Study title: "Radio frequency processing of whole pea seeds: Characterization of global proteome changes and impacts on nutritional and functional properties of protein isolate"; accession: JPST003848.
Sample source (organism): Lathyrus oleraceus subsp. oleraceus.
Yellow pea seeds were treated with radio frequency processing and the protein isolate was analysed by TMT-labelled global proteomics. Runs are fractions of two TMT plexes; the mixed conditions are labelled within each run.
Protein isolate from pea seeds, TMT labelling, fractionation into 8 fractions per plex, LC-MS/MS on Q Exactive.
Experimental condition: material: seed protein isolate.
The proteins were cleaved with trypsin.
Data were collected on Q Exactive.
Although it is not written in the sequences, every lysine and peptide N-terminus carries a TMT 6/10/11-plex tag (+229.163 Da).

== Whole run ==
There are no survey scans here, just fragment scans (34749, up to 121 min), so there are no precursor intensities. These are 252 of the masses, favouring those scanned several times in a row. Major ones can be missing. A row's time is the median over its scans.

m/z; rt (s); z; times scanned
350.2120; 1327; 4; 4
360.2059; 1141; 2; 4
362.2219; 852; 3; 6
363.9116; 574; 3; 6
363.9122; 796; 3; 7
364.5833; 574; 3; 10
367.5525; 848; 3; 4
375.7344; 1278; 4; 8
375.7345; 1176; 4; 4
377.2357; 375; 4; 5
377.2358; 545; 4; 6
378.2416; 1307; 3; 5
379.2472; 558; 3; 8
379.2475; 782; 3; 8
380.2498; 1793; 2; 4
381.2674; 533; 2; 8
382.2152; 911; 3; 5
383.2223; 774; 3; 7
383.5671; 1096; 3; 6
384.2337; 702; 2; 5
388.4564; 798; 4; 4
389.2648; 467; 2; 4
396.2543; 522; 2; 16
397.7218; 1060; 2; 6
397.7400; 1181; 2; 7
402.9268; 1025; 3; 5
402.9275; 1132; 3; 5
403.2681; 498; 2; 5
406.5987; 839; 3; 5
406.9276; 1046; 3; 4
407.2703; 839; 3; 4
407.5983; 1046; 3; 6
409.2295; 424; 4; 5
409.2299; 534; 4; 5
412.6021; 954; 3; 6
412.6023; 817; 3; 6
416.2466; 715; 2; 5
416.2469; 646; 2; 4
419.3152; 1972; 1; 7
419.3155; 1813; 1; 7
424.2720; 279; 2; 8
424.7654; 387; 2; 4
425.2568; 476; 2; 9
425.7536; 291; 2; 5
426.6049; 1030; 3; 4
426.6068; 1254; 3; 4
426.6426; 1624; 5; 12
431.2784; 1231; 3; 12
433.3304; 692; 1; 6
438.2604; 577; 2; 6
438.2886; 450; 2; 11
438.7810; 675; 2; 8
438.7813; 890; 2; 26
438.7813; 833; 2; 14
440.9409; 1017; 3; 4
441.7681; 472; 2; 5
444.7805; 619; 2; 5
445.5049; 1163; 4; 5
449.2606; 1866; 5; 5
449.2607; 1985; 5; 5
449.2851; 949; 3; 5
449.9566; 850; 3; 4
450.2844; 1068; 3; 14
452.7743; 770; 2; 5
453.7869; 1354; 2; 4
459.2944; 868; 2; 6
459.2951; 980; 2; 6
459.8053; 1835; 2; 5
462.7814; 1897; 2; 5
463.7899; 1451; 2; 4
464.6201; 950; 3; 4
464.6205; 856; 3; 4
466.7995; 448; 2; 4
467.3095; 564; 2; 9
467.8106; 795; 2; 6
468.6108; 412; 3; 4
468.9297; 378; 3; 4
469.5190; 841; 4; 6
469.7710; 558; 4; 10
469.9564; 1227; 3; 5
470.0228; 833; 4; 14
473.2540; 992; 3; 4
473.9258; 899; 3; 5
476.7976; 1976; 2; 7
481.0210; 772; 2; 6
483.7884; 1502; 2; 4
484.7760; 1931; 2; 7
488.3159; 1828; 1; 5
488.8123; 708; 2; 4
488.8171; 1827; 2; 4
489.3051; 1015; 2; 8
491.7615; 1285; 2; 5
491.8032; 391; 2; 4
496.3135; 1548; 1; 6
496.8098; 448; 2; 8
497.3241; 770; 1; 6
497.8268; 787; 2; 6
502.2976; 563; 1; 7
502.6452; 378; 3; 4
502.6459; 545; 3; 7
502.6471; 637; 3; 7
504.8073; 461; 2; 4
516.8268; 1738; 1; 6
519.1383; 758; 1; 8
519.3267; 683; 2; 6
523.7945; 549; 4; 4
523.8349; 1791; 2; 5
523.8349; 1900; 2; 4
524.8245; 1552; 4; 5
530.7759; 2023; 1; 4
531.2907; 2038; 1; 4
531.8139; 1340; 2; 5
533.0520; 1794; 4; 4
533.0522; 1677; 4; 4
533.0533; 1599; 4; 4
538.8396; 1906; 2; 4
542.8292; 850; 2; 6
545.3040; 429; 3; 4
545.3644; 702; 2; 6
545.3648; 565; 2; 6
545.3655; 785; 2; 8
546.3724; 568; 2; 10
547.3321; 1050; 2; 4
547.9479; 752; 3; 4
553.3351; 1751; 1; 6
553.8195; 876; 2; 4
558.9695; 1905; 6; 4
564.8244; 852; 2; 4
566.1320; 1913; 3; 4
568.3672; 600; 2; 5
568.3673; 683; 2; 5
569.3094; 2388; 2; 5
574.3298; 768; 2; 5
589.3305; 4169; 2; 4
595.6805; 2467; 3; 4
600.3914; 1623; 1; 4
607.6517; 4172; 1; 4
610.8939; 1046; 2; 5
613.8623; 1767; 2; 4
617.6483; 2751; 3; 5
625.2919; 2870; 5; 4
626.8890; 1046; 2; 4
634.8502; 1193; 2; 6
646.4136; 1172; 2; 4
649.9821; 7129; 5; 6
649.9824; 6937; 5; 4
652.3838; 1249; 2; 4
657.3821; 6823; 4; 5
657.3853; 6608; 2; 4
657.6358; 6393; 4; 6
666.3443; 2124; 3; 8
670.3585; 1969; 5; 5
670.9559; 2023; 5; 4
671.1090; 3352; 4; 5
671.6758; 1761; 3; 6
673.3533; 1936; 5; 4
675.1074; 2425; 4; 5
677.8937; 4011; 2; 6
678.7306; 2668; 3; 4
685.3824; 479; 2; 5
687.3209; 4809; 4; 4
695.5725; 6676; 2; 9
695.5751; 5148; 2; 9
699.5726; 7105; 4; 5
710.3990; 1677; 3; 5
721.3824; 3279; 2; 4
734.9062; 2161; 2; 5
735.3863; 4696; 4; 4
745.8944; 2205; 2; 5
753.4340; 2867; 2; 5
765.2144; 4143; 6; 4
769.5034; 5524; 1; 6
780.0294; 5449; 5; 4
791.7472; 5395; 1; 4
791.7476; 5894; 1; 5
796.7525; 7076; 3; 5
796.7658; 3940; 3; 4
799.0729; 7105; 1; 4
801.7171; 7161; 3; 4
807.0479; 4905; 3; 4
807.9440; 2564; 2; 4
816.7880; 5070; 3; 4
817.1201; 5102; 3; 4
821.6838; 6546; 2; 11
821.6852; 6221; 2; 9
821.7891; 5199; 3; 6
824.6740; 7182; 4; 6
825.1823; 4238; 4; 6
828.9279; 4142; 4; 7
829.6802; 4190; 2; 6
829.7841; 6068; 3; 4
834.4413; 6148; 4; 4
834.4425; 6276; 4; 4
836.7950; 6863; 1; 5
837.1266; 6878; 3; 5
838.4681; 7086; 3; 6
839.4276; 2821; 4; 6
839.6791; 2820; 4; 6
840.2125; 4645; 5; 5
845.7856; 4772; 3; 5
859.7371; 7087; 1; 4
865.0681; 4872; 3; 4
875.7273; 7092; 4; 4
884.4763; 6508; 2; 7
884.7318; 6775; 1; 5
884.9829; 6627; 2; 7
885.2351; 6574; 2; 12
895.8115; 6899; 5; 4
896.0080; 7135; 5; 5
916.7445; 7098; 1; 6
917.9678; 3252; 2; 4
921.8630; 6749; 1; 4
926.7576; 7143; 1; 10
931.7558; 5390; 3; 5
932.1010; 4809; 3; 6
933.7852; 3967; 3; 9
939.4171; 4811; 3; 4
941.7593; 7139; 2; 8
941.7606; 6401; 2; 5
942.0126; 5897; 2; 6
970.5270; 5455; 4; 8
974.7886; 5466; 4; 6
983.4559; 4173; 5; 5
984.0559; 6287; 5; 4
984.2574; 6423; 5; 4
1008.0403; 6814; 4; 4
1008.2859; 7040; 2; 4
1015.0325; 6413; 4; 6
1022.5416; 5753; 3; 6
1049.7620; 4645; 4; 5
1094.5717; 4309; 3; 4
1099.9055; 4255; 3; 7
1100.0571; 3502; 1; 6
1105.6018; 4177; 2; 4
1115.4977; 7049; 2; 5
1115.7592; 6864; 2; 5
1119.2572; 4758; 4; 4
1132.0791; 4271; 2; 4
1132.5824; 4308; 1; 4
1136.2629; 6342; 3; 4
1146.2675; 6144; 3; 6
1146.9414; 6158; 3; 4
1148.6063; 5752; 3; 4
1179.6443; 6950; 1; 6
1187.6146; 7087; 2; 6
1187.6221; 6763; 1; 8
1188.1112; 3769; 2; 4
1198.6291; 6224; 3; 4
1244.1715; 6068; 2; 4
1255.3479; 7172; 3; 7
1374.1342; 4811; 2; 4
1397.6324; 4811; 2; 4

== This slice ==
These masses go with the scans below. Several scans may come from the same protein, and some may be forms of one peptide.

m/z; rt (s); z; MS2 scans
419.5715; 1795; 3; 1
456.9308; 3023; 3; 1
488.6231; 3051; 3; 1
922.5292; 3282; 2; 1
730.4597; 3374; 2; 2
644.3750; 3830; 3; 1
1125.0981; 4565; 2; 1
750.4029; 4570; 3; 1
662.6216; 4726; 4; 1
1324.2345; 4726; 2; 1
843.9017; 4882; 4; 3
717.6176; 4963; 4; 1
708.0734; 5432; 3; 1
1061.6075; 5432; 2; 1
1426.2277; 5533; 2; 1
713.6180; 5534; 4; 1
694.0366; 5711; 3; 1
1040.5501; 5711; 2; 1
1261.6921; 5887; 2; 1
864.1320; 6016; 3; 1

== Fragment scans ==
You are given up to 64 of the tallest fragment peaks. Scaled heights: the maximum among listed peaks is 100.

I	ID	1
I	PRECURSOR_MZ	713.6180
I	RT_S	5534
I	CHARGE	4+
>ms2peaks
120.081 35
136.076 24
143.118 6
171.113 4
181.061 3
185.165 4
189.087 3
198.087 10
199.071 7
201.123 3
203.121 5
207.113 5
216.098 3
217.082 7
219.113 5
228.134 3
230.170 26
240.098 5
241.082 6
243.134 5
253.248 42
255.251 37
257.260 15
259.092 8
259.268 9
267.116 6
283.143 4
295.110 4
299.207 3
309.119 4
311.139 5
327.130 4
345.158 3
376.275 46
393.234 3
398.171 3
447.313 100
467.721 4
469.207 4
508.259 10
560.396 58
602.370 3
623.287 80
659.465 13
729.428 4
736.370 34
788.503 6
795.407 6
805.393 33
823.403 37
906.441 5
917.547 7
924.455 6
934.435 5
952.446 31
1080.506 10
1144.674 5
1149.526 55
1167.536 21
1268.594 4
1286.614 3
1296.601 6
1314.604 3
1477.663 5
Suggested sequence: YDDLSEQSFYMVGGIEEVIAK
How sure: confident, 99%
From: ATP synthase subunit beta (KIW84_065960, A0A9D4WEE2)
Fragment assignments:
447.313 y2
623.287 b3
560.396 y3
1149.526 b8-H2O
376.275 y1
823.403 b5
120.081 Imm-F
736.370 b4
805.393 b5-H2O
952.446 b6
230.170 tag ion
136.076 Imm-Y
1167.536 b8
659.465 y4
198.087 int QS-H2O
1080.506 b7
508.259 b2
259.092 int EE
199.071 int SE-H2O
917.547 y6
217.082 int SE
924.455 a6
1296.601 b9-H2O
788.503 y5
795.407 a5
267.116 int YM-CO
143.118 int GI-CO
241.082 int EE-H2O
1477.663 b10
1144.674 y9
243.134 int IE
934.435 b6-H2O
311.139 int FY
283.143 int FY-CO
295.110 int YM
171.113 int GI
398.171 int SFY
345.158 int MVGG
228.134 int GGI
1314.604 b9
1286.614 a9
393.234 b1
216.098 int QS
189.087 int SE-CO
201.123 int LS

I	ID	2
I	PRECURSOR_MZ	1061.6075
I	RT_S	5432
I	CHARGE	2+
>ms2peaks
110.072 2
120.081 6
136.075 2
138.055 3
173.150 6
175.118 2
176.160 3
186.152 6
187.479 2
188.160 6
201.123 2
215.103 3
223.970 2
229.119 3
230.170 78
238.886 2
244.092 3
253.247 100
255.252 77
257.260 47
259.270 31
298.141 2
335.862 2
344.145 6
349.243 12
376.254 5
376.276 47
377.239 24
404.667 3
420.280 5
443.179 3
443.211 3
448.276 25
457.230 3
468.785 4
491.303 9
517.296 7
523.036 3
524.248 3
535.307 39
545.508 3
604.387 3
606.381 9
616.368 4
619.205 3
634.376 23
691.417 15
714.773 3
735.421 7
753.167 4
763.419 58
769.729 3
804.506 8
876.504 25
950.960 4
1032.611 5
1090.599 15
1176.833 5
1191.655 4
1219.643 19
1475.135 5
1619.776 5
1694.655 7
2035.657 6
Suggested sequence: FASVEIVDEVISLDK
How sure: confident, 99%
From: serine--tRNA ligase (KIW84_064047, A0A9D5AAJ3)
Fragment assignments:
230.170 tag ion
763.419 b5
376.276 y1
535.307 b3
876.504 b6
448.276 b2
377.239 b1
634.376 b4
1219.643 b9
691.417 y4
1090.599 b8
349.243 a1
606.381 a4
491.303 y2
804.506 y5
517.296 b3-H2O
735.421 a5
120.081 Imm-F
344.145 int VDE
420.280 a2
1032.611 y7
616.368 b4-H2O
443.211 int VDEV
457.230 int EIVD
604.387 y3
229.119 int VE
215.103 int VD
201.123 int IS

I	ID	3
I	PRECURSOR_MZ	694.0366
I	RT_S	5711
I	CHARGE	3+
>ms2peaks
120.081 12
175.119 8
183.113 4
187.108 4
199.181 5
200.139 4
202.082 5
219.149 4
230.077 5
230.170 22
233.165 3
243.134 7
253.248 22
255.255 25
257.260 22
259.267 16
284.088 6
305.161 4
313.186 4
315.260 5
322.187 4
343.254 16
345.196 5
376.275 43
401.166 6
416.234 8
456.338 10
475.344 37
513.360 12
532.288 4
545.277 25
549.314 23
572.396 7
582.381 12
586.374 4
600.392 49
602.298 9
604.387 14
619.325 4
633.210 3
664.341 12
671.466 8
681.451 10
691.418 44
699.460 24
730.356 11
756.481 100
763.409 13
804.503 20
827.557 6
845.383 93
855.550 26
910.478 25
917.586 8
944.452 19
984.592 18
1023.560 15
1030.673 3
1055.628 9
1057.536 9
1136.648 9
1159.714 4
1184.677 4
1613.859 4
Suggested sequence: DAEGQDVLLFVDNIFR
How sure: confident, 99%
From: ATP synthase subunit beta (KIW84_065960, A0A9D4WEE2)
Fragment assignments:
845.383 b6
910.478 y7
545.277 b3
549.314 y4
230.170 tag ion
944.452 b7
1023.560 y8
763.409 y6
664.341 y5
120.081 Imm-F
730.356 b5
1057.536 b8
602.298 b4
1136.648 y9
416.234 b2
175.119 y1
345.196 b1
305.161 y2-NH3
322.187 y2
532.288 y4-NH3
Further peaks fit a co-eluting peptide: ILGSVGVEAEDSNIELLLSEVK, 4+, precursor 693.90. Ions: y1 376.275, b2 456.338, y2 475.344, b3 513.360, b4 600.392, y3 604.387, y4 691.418, b5 699.460, b6 756.481, y5 804.503, b7 855.550, y6 917.586, b8 984.592, y7 1030.673, b9 1055.628, y8 1159.714, b10 1184.677, b14 1613.859

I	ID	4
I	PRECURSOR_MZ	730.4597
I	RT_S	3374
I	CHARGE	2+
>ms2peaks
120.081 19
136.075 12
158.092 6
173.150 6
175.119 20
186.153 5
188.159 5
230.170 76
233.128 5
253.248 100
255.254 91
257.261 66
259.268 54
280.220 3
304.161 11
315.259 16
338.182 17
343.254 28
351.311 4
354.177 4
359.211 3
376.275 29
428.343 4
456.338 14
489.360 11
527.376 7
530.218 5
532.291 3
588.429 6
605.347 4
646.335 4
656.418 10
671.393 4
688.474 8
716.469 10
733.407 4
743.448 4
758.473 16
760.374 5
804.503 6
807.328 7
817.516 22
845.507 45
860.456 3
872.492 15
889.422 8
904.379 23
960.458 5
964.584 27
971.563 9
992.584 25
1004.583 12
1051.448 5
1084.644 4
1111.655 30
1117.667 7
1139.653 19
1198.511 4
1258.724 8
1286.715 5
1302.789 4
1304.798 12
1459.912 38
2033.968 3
Suggested sequence: LIAESEVIK
How sure: confident, 99%
From: serine--tRNA ligase (KIW84_064047, A0A9D5AAJ3)
Fragment assignments:
230.170 tag ion
1459.912 prec
376.275 y1
343.254 b1
315.259 a1
872.492 b6
456.338 b2
1004.583 y7
489.360 y2
656.418 b4
971.563 b7
1117.667 y8
527.376 b3
804.503 y5
588.429 y3
428.343 a2
1084.644 b8
743.448 b5

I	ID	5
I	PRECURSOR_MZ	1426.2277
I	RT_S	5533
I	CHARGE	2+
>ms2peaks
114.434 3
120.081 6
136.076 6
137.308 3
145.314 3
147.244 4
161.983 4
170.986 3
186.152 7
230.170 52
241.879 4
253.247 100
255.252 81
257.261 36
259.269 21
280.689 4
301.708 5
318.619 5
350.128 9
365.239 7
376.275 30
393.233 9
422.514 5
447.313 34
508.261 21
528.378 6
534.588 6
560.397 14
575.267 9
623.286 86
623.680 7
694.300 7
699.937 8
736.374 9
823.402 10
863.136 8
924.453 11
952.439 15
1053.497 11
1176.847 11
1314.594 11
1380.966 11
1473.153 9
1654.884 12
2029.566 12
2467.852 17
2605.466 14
Same neutral mass as scan 1, at another charge and at about the same time. Shared peaks include scan 1's b3, b4, b5, b6, b9, y1, y2 and y3.
Suggested sequence: YDDLSEQSFYMVGGIEEVIAK
How sure: confident, 99%
From: ATP synthase subunit beta (KIW84_065960, A0A9D4WEE2)
Fragment assignments:
623.286 b3
230.170 tag ion
447.313 y2
376.275 y1
508.261 b2
952.439 b6
560.397 y3
924.453 a6
1314.594 b9
823.402 b5
736.374 b4
393.233 b1
365.239 a1
136.076 Imm-Y
120.081 Imm-F

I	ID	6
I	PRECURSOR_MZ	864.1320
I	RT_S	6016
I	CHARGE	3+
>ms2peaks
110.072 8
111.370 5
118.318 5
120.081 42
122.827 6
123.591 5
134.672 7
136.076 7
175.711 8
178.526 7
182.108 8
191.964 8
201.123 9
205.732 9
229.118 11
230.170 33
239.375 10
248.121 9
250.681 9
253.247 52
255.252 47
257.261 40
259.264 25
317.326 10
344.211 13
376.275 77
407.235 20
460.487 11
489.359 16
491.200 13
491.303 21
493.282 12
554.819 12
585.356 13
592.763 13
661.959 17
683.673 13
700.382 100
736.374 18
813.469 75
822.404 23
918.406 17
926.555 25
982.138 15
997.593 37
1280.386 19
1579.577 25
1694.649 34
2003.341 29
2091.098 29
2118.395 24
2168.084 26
Suggested sequence: NLQDIIAILGMDELSEDDK
How sure: confident, 99%
From: ATP synthase subunit beta (KIW84_065960, A0A9D4WEE2)
Fragment assignments:
700.382 b4
376.275 y1
813.469 b5
997.593 b7
230.170 tag ion
926.555 b6
822.404 y5
491.303 y2
344.211 b1
585.356 b3

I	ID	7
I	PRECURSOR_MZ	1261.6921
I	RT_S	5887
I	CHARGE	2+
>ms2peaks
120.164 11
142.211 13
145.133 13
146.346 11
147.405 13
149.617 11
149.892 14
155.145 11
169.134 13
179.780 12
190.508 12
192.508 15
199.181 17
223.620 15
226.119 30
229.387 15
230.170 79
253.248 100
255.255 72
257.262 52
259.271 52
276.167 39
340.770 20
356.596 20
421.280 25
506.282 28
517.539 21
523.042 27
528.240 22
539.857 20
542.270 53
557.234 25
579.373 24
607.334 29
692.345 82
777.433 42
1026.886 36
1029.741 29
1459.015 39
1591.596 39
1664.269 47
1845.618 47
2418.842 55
Suggested sequence: FEEGLPPILTALELLDHETR
How sure: possible, 60%
Alternative assignments: something unlisted - possible, 40%
From: ATP synthase subunit beta (KIW84_065960, A0A9D4WEE2), if the peptide is right
Fragment assignments:
692.345 b4
230.170 tag ion
542.270 y4
276.167 y2
607.334 a3
506.282 b2

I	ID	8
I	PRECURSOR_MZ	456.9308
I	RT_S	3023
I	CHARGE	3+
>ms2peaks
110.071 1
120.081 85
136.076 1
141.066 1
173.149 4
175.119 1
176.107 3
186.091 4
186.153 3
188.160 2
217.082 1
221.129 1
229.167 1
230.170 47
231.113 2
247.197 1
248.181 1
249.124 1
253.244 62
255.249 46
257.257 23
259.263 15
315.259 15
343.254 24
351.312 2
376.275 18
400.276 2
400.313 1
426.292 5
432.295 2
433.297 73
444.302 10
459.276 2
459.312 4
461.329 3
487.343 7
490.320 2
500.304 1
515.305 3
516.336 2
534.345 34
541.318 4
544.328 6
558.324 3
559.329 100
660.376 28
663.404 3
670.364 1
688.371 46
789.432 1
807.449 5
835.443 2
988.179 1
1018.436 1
Suggested sequence: ITDEFTGK
How sure: confident, 99%
From: ATP synthase subunit beta (KIW84_065960, A0A9D4WEE2)
Fragment assignments:
559.329 b3
120.081 Imm-F
433.297 y2
230.170 tag ion
688.371 b4
534.345 y3
660.376 a4
343.254 b1
376.275 y1
315.259 a1
444.302 b2
807.449 a5
426.292 b2-H2O
541.318 b3-H2O
663.404 y4-H2O
231.113 int FT-H2O
516.336 y3-H2O
835.443 b5
221.129 int FT-CO
249.124 int FT
670.364 b4-H2O
217.082 int TD

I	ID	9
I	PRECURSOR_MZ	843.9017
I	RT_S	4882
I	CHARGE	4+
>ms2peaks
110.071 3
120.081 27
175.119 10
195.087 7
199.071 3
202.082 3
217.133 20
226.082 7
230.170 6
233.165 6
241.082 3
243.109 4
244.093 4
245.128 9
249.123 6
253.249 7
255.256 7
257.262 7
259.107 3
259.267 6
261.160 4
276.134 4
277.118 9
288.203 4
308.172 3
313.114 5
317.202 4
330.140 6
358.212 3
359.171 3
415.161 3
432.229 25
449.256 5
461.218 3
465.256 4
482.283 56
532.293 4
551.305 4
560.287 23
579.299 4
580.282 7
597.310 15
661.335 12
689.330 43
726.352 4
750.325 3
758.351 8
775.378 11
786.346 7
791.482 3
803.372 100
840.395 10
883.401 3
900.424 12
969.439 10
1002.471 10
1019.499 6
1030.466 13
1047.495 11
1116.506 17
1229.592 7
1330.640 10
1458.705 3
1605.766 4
Suggested sequence: no peptide assigned

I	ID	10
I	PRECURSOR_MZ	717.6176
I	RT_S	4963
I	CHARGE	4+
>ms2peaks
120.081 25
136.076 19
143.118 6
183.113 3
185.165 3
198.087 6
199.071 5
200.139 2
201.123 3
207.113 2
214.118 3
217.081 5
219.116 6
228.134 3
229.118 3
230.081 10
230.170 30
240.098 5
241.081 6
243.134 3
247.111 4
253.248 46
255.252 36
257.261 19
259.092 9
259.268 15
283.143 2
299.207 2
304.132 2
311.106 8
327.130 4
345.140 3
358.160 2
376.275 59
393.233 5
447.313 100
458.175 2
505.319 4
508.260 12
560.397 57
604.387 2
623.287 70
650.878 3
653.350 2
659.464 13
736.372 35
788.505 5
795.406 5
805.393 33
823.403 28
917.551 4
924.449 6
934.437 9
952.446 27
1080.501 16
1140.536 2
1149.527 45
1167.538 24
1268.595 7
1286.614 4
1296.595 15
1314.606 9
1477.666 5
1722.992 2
Relative to scan 1, this peptide measures about 16.00 Da heavier. Shared peaks include that scan's b9, b10, y1, y2, y3, y4, y5 and y6.
Suggested sequence: YDDLSEQSFYM(ox)VGGIEEVIAK
How sure: confident, 99%
From: ATP synthase subunit beta (KIW84_065960, A0A9D4WEE2)
Fragment assignments:
447.313 y2
623.287 b3
376.275 y1
560.397 y3
1149.527 b8-H2O
736.372 b4
805.393 b5-H2O
230.170 tag ion
823.403 b5
952.446 b6
120.081 Imm-F
1167.538 b8
136.076 Imm-Y
1080.501 b7
1296.595 b9-H2O
659.464 y4
508.260 b2
934.437 b6-H2O
259.092 int EE
1314.606 b9
311.106 int YM(ox)
924.449 a6
219.116 int M(ox)V-CO
241.081 int EE-H2O
1477.666 b10
199.071 int SE-H2O
217.081 int SE
788.505 y5
795.406 a5
393.233 b1
917.551 y6
247.111 int M(ox)V
327.130 int SEQ-H2O
1286.614 a9
243.134 int IE
214.118 int VGG
228.134 int GGI
229.118 int DL
201.123 int LS
183.113 int LS-H2O
345.140 int SEQ
358.160 int EEV
458.175 int FYM(ox)
304.132 int M(ox)VG

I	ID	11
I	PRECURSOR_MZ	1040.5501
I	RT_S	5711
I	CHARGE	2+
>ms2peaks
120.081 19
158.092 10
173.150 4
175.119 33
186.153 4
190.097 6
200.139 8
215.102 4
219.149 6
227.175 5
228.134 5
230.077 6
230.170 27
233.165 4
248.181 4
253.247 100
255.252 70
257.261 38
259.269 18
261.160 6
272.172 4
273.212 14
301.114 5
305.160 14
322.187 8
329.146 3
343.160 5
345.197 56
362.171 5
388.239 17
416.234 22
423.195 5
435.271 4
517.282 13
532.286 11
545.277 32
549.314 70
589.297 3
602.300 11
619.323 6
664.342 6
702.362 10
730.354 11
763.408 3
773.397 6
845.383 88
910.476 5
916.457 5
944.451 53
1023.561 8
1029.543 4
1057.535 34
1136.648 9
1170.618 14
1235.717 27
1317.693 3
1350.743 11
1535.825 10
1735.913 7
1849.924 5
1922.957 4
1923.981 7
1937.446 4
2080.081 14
The same neutral mass as scan 3, at another charge and at about the same time. Shared peaks include scan 3's y1, y2, y4, y5, y6, y7, y8 and y9.
Suggested sequence: DAEGQDVLLFVDNIFR
How sure: confident, 99%
From: ATP synthase subunit beta (KIW84_065960, A0A9D4WEE2)
Fragment assignments:
845.383 b6
549.314 y4
345.197 b1
944.451 b7
1057.535 b8
175.119 y1
545.277 b3
1235.717 y10
230.170 tag ion
416.234 b2
120.081 Imm-F
388.239 a2
305.160 y2-NH3
2080.081 prec
1170.618 b9
517.282 a3
730.354 b5
532.286 y4-NH3
602.300 b4
1350.743 y11
158.092 y1-NH3
702.362 a5
1535.825 y13
1136.648 y9
322.187 y2
200.139 int NI-CO
1023.561 y8
1735.913 y15
664.342 y5
261.160 int LF
230.077 int DN
228.134 int NI
301.114 int GQD
910.476 y7
916.457 a7
343.160 int QDV
227.175 int LL
362.171 int FVD
233.165 int LF-CO
1029.543 a8
435.271 y3
215.102 int DV
329.146 int VDN
1317.693 b10
763.408 y6

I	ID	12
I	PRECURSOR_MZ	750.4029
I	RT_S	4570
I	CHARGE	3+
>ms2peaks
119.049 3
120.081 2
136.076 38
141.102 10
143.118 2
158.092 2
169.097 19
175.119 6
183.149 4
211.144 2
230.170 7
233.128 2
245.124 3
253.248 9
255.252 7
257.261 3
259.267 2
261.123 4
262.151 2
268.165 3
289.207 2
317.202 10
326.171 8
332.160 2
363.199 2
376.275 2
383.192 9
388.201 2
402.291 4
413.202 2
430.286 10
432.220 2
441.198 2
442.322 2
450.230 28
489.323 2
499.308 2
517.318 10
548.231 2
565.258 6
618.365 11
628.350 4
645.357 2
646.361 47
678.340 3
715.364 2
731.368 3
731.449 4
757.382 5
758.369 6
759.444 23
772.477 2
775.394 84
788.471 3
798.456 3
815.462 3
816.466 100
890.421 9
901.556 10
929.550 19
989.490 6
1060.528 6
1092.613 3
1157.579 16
Suggested sequence: SISELGIYPAVDPLDSTSR
How sure: confident, 99%
From: ATP synthase subunit beta (KIW84_065960, A0A9D4WEE2)
Fragment assignments:
816.466 b6
775.394 y7
646.361 b4
136.076 Imm-Y
450.230 y4
759.444 b5
929.550 b7
169.097 int PA
1157.579 y11
618.365 a4
141.102 int PA-CO
317.202 b1
430.286 b2
517.318 b3
901.556 a7
890.421 y8
383.192 int PAVD
326.171 int DPL
230.170 tag ion
989.490 y9
175.119 y1
565.258 y5
1060.528 y10
758.369 y7-NH3
757.382 y7-H2O
731.449 a5
628.350 b4-H2O
402.291 a2
261.123 int YP
183.149 int PL-CO
678.340 y6
1092.613 b8
798.456 b6-H2O
268.165 int PAV
245.124 y2-NH3
788.471 a6
432.220 y4-H2O
499.308 b3-H2O
211.144 int PL
332.160 int YPA
413.202 int PLDS
233.128 int YP-CO
262.151 y2
441.198 int DPLD
289.207 a1
158.092 y1-NH3
489.323 a3
388.201 y7²⁺
548.231 y5-NH3
363.199 y3

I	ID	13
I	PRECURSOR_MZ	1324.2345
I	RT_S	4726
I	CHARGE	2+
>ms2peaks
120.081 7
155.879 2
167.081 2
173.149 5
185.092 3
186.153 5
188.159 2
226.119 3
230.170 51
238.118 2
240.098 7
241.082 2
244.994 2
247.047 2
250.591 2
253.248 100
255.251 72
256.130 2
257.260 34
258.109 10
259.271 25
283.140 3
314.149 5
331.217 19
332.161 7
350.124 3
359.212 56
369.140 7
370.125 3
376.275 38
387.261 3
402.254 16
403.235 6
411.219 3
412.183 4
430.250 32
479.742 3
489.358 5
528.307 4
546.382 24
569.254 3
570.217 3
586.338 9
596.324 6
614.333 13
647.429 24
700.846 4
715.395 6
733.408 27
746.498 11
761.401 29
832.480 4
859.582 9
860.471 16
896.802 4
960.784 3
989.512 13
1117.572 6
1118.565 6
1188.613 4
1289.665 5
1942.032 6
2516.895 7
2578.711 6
Suggested sequence: EAPSFVEQATEQEILVTGIK
How sure: confident, 99%
From: ATP synthase subunit beta (KIW84_065960, A0A9D4WEE2)
Fragment assignments:
359.212 b1
230.170 tag ion
376.275 y1
430.250 b2
761.401 b5
733.408 a5
546.382 y3
647.429 y4
331.217 a1
402.254 a2
860.471 b6
989.512 b7
614.333 b4
746.498 y5
258.109 int EQ
586.338 a4
859.582 y6
332.161 int PSF
120.081 Imm-F
240.098 int EQ-H2O
596.324 b4-H2O
1117.572 b8
314.149 int PSF-H2O
1289.665 b10
489.358 y2
832.480 a6
1188.613 b9
185.092 int PS
167.081 int PS-H2O
256.130 int APS
238.118 int APS-H2O

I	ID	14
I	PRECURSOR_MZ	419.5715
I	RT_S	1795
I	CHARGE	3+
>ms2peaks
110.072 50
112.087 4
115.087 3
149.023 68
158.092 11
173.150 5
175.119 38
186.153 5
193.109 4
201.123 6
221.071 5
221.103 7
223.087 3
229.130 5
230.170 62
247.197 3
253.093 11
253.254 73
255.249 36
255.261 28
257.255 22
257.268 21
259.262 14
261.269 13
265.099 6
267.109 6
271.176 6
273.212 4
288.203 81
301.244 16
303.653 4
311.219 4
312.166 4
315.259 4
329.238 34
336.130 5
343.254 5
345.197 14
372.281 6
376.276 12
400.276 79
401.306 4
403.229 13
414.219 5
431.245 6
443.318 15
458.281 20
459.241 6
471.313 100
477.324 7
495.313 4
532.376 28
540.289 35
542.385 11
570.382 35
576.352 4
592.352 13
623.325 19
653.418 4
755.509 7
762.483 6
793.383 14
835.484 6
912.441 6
Suggested sequence: VAAVM(ox)HDLR
How sure: confident, 99%
From: Major facilitator superfamily (MFS) profile domain-containing protein (KIW84_012097, A0A9D5BGL9)
Fragment assignments:
471.313 b3
288.203 y2
400.276 b2
230.170 tag ion
110.072 Imm-H
175.119 y1
570.382 b4
540.289 y4
329.238 b1
623.325 y5-CH4SO
301.244 a1
443.318 a3
403.229 y3
253.093 int HD
542.385 a4
158.092 y1-NH3
372.281 a2
271.176 y2-NH3
653.418 b5-CH4SO
112.087 Imm-R-NH3

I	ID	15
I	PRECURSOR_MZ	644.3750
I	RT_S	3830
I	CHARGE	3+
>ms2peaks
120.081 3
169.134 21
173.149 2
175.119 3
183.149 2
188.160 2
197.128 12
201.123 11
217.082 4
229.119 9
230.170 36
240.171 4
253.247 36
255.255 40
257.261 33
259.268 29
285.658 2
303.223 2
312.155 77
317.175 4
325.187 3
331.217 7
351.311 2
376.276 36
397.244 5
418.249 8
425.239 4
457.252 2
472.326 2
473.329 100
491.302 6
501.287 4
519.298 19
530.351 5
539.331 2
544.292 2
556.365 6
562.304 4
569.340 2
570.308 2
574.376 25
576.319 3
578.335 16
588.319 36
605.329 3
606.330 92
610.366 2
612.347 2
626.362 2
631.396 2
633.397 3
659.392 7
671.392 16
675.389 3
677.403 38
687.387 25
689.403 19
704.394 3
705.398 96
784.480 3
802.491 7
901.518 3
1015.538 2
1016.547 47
Suggested sequence: TSTSVPVDILDTPK
How sure: confident, 99%
From: SHSP domain-containing protein (KIW84_045663, A0A9D4XL88)
Fragment assignments:
473.329 y2
705.398 b5
606.330 b4
312.155 int PVD
1016.547 b8
677.403 a5
376.276 y1
588.319 b4-H2O
230.170 tag ion
687.387 b5-H2O
574.376 y3
169.134 int VP-CO
519.298 b3
689.403 y4
578.335 a4
671.392 y4-H2O
197.128 int VP
201.123 int DI-CO
229.119 int DI
418.249 b2
331.217 b1
802.491 y5
556.365 y3-H2O
491.302 a3
501.287 b3-H2O
425.239 int PVDI
217.082 int DT
901.518 b7
784.480 y5-H2O
303.223 a1

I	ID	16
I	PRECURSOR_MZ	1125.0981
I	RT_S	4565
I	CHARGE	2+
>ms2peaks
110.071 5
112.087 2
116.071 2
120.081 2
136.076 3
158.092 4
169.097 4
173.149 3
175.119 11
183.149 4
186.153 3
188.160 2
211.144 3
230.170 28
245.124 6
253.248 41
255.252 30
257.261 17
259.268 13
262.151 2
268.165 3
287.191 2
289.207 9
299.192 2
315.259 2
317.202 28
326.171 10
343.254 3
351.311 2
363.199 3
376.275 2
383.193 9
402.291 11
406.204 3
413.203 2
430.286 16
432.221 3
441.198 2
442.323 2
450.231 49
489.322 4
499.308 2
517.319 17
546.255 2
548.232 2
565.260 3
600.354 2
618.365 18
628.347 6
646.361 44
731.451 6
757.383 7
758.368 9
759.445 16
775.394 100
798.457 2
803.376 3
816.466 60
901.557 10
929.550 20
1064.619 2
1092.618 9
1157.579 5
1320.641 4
Same neutral mass as scan 12, at another charge and at about the same time. Recurring here: that scan's b8, y1, y2, y3, y4, y5, y7 and y11.
Suggested sequence: SISELGIYPAVDPLDSTSR
How sure: confident, 99%
From: ATP synthase subunit beta (KIW84_065960, A0A9D4WEE2)
Fragment assignments:
775.394 y7
816.466 b6
450.231 y4
646.361 b4
317.202 b1
230.170 tag ion
929.550 b7
618.365 a4
517.319 b3
759.445 b5
430.286 b2
175.119 y1
402.291 a2
901.557 a7
326.171 int DPL
1092.618 b8
758.368 y7-NH3
289.207 a1
383.193 int PAVD
757.383 y7-H2O
628.347 b4-H2O
245.124 y2-NH3
731.451 a5
1157.579 y11
183.149 int PL-CO
169.097 int PA
1320.641 y12
158.092 y1-NH3
489.322 a3
136.076 Imm-Y
363.199 y3
432.221 y4-H2O
565.260 y5
211.144 int PL
268.165 int PAV
262.151 y2
548.232 y5-NH3
1064.619 a8
499.308 b3-H2O
413.203 int PLDS
112.087 Imm-R-NH3
441.198 int DPLD
798.457 b6-H2O

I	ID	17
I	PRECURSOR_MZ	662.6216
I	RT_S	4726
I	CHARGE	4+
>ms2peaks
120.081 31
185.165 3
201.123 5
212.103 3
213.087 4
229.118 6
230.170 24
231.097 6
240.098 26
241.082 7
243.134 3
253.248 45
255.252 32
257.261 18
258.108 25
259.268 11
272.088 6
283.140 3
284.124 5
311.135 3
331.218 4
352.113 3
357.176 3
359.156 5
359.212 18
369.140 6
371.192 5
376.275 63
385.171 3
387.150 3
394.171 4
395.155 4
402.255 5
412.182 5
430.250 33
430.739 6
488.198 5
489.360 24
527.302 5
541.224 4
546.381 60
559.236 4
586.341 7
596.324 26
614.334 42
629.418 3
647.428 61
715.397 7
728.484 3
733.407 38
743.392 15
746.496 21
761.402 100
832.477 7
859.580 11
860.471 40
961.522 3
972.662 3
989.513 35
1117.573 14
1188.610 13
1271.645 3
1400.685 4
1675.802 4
The same neutral mass as scan 13, at another charge and at about the same time. Recurring here: that scan's b8, b9, y1, y2, y3, y4, y5 and y6.
Suggested sequence: EAPSFVEQATEQEILVTGIK
How sure: confident, 99%
From: ATP synthase subunit beta (KIW84_065960, A0A9D4WEE2)
Fragment assignments:
761.402 b5
376.275 y1
647.428 y4
546.381 y3
614.334 b4
860.471 b6
733.407 a5
989.513 b7
430.250 b2
120.081 Imm-F
240.098 int EQ-H2O
596.324 b4-H2O
258.108 int EQ
489.360 y2
230.170 tag ion
746.496 y5
359.212 b1
743.392 b5-H2O
1117.573 b8
1188.610 b9
859.580 y6
832.477 a6
586.341 a4
369.140 int EQE-H2O
231.097 int TE
229.118 int VE
359.156 int TEQ
488.198 int TEQE
371.192 int QEI
402.255 a2
527.302 b3
201.123 int VT
1400.685 b11-H2O
213.087 int TE-H2O
1675.802 b13
331.218 a1
1271.645 b10-H2O
387.150 int EQE
357.176 int VEQ
243.134 int EI
728.484 y5-H2O
972.662 y7
629.418 y4-H2O
961.522 a7

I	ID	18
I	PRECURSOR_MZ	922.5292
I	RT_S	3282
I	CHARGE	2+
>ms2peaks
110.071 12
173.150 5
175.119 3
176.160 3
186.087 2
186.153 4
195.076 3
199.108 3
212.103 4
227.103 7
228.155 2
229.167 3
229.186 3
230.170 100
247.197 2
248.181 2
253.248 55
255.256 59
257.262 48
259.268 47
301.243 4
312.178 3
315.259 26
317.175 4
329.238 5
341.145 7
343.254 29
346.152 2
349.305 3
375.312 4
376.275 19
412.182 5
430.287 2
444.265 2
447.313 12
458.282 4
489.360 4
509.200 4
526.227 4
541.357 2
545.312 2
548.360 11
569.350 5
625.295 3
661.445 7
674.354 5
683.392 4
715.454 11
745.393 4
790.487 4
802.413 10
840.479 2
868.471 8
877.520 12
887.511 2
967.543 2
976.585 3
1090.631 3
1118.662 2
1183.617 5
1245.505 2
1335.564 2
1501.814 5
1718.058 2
Suggested sequence: LPENANVSEITAK
How sure: confident, 99%
From: SHSP domain-containing protein (KIW84_045663, A0A9D4XL88)
Fragment assignments:
230.170 tag ion
343.254 b1
315.259 a1
376.275 y1
877.520 y6
447.313 y2
548.360 y3
868.471 b6
341.145 int PEN
661.445 y4
1501.814 y12
569.350 b3
1183.617 b9
412.182 int PENA
683.392 b4
526.227 int PENAN
790.487 y5
625.295 int PENANV
1090.631 y8
976.585 y7
541.357 a3
967.543 b7
840.479 a6
430.287 y2-NH3

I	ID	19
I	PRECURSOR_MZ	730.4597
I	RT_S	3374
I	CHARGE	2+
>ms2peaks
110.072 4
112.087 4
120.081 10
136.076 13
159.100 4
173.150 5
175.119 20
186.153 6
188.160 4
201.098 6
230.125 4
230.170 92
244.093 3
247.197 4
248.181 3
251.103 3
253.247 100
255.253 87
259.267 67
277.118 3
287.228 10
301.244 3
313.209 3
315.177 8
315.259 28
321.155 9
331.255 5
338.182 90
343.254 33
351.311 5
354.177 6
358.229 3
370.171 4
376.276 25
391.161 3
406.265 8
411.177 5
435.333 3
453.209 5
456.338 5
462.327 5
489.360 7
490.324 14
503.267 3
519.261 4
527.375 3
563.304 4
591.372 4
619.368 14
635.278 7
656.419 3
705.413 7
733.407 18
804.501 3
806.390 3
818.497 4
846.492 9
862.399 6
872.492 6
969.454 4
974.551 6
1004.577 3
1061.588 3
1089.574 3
The same precursor as scan 4 and at about the same time. Shared peaks include scan 4's b2, b3, b4, b6, y1, y2, y5 and y7.
Suggested sequence: LIAESEVIK
How sure: probable, 90%
From: serine--tRNA ligase (KIW84_064047, A0A9D5AAJ3)
Fragment assignments:
230.170 tag ion
343.254 b1
315.259 a1
376.276 y1
489.360 y2
872.492 b6
456.338 b2
1004.577 y7
527.375 b3
656.419 b4
804.501 y5

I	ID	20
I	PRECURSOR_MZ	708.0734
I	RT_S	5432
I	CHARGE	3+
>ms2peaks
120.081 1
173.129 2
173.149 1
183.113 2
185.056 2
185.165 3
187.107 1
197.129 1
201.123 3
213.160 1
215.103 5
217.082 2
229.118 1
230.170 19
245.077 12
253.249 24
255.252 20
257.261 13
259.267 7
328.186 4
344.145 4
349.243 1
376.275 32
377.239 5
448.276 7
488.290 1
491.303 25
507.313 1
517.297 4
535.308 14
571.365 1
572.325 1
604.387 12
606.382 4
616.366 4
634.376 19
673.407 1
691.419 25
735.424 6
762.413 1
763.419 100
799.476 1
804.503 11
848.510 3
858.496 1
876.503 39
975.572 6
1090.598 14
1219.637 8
Same neutral mass as scan 2, in a different charge state and at about the same time. Recurring here: scan 2's b6, b8, b9, y1, y2, y3, y4 and y5.
Suggested sequence: FASVEIVDEVISLDK
How sure: confident, 99%
From: serine--tRNA ligase (KIW84_064047, A0A9D5AAJ3)
Fragment assignments:
763.419 b5
876.503 b6
376.275 y1
691.419 y4
491.303 y2
634.376 b4
230.170 tag ion
535.308 b3
1090.598 b8
604.387 y3
245.077 int DE
804.503 y5
1219.637 b9
448.276 b2
735.424 a5
975.572 b7
215.103 int VD
377.239 b1
616.366 b4-H2O
517.297 b3-H2O
344.145 int VDE
328.186 int IVD
606.382 a4
185.165 int IV-CO
848.510 a6
201.123 int IS
173.129 int IS-CO
183.113 int IS-H2O
217.082 int DE-CO
229.118 int VE
213.160 int IV
349.243 a1
187.107 int SV
673.407 y4-H2O
507.313 a3
120.081 Imm-F
858.496 b6-H2O

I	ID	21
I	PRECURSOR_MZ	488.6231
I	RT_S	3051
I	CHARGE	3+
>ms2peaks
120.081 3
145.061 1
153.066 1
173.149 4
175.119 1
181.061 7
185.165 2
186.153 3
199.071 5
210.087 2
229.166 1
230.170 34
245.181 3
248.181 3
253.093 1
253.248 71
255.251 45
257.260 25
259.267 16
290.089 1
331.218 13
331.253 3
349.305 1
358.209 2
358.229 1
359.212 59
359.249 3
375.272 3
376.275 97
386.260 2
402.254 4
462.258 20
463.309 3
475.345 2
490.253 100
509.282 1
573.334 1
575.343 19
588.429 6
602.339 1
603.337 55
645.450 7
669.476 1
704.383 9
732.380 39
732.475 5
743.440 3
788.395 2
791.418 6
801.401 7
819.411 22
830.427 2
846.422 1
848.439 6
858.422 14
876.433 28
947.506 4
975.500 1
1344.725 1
Suggested sequence: EMIESGVIK
How sure: confident, 99%
From: ATP synthase subunit beta (KIW84_065960, A0A9D4WEE2)
Fragment assignments:
490.253 b2
376.275 y1
359.212 b1
603.337 b3
732.380 b4
230.170 tag ion
876.433 b6
819.411 b5
462.258 a2
575.343 a3
858.422 b6-H2O
331.218 a1
704.383 a4
645.450 y4
801.401 b5-H2O
791.418 a5
588.429 y3
848.439 a6
732.475 y5
947.506 a7
245.181 y2²⁺
359.249 y1-NH3
145.061 int SG
975.500 b7
358.229 y5-NH3²⁺

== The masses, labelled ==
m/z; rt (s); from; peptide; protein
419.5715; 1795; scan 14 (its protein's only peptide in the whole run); VAAVM(ox)HDLR; Major facilitator superfamily (MFS) profile domain-containing protein (A0A9D5BGL9) (rests on one peptide)
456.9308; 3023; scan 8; ITDEFTGK; ATP synthase subunit beta (A0A9D4WEE2)
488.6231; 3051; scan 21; EMIESGVIK; ATP synthase subunit beta (A0A9D4WEE2)
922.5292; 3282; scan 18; LPENANVSEITAK; SHSP domain-containing protein (A0A9D4XL88)
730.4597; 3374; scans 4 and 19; LIAESEVIK; serine--tRNA ligase (A0A9D5AAJ3)
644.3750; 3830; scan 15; TSTSVPVDILDTPK; SHSP domain-containing protein (A0A9D4XL88)
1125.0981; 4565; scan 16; SISELGIYPAVDPLDSTSR; ATP synthase subunit beta (A0A9D4WEE2)
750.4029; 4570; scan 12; SISELGIYPAVDPLDSTSR; ATP synthase subunit beta (A0A9D4WEE2)
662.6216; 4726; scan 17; EAPSFVEQATEQEILVTGIK; ATP synthase subunit beta (A0A9D4WEE2)
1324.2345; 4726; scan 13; EAPSFVEQATEQEILVTGIK; ATP synthase subunit beta (A0A9D4WEE2)
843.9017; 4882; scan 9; unknown; -
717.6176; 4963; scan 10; YDDLSEQSFYM(ox)VGGIEEVIAK; ATP synthase subunit beta (A0A9D4WEE2)
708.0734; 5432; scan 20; FASVEIVDEVISLDK; serine--tRNA ligase (A0A9D5AAJ3)
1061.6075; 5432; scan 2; FASVEIVDEVISLDK; serine--tRNA ligase (A0A9D5AAJ3)
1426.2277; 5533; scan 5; YDDLSEQSFYMVGGIEEVIAK; ATP synthase subunit beta (A0A9D4WEE2)
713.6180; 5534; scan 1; YDDLSEQSFYMVGGIEEVIAK; ATP synthase subunit beta (A0A9D4WEE2)
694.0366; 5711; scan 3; DAEGQDVLLFVDNIFR; ATP synthase subunit beta (A0A9D4WEE2)
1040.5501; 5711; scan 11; DAEGQDVLLFVDNIFR; ATP synthase subunit beta (A0A9D4WEE2)
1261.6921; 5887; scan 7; FEEGLPPILTALELLDHETR (uncertain); ATP synthase subunit beta (A0A9D4WEE2), if the peptide is right
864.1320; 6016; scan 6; NLQDIIAILGMDELSEDDK; ATP synthase subunit beta (A0A9D4WEE2)

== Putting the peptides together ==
- Scans 1, 3, 5, 6, 8, 10, 11, 12, 13, 16, 17 and 21: 7 peptides of ATP synthase subunit beta (KIW84_065960, A0A9D4WEE2). These scans cover residues 89-96, 208-227, 288-296, 336-351, 429-447, 474-492 and 540-560 of its 573 residues. Scan 7 may belong here too.
- Scans 2, 4, 19 and 20: 2 peptides of serine--tRNA ligase (KIW84_064047, A0A9D5AAJ3). These scans cover residues 26-40 and 76-84 of its 446 residues.
- Scans 15 and 18: 2 peptides of SHSP domain-containing protein (KIW84_045663, A0A9D4XL88). These scans cover residues 33-46 and 109-121 of its 148 residues.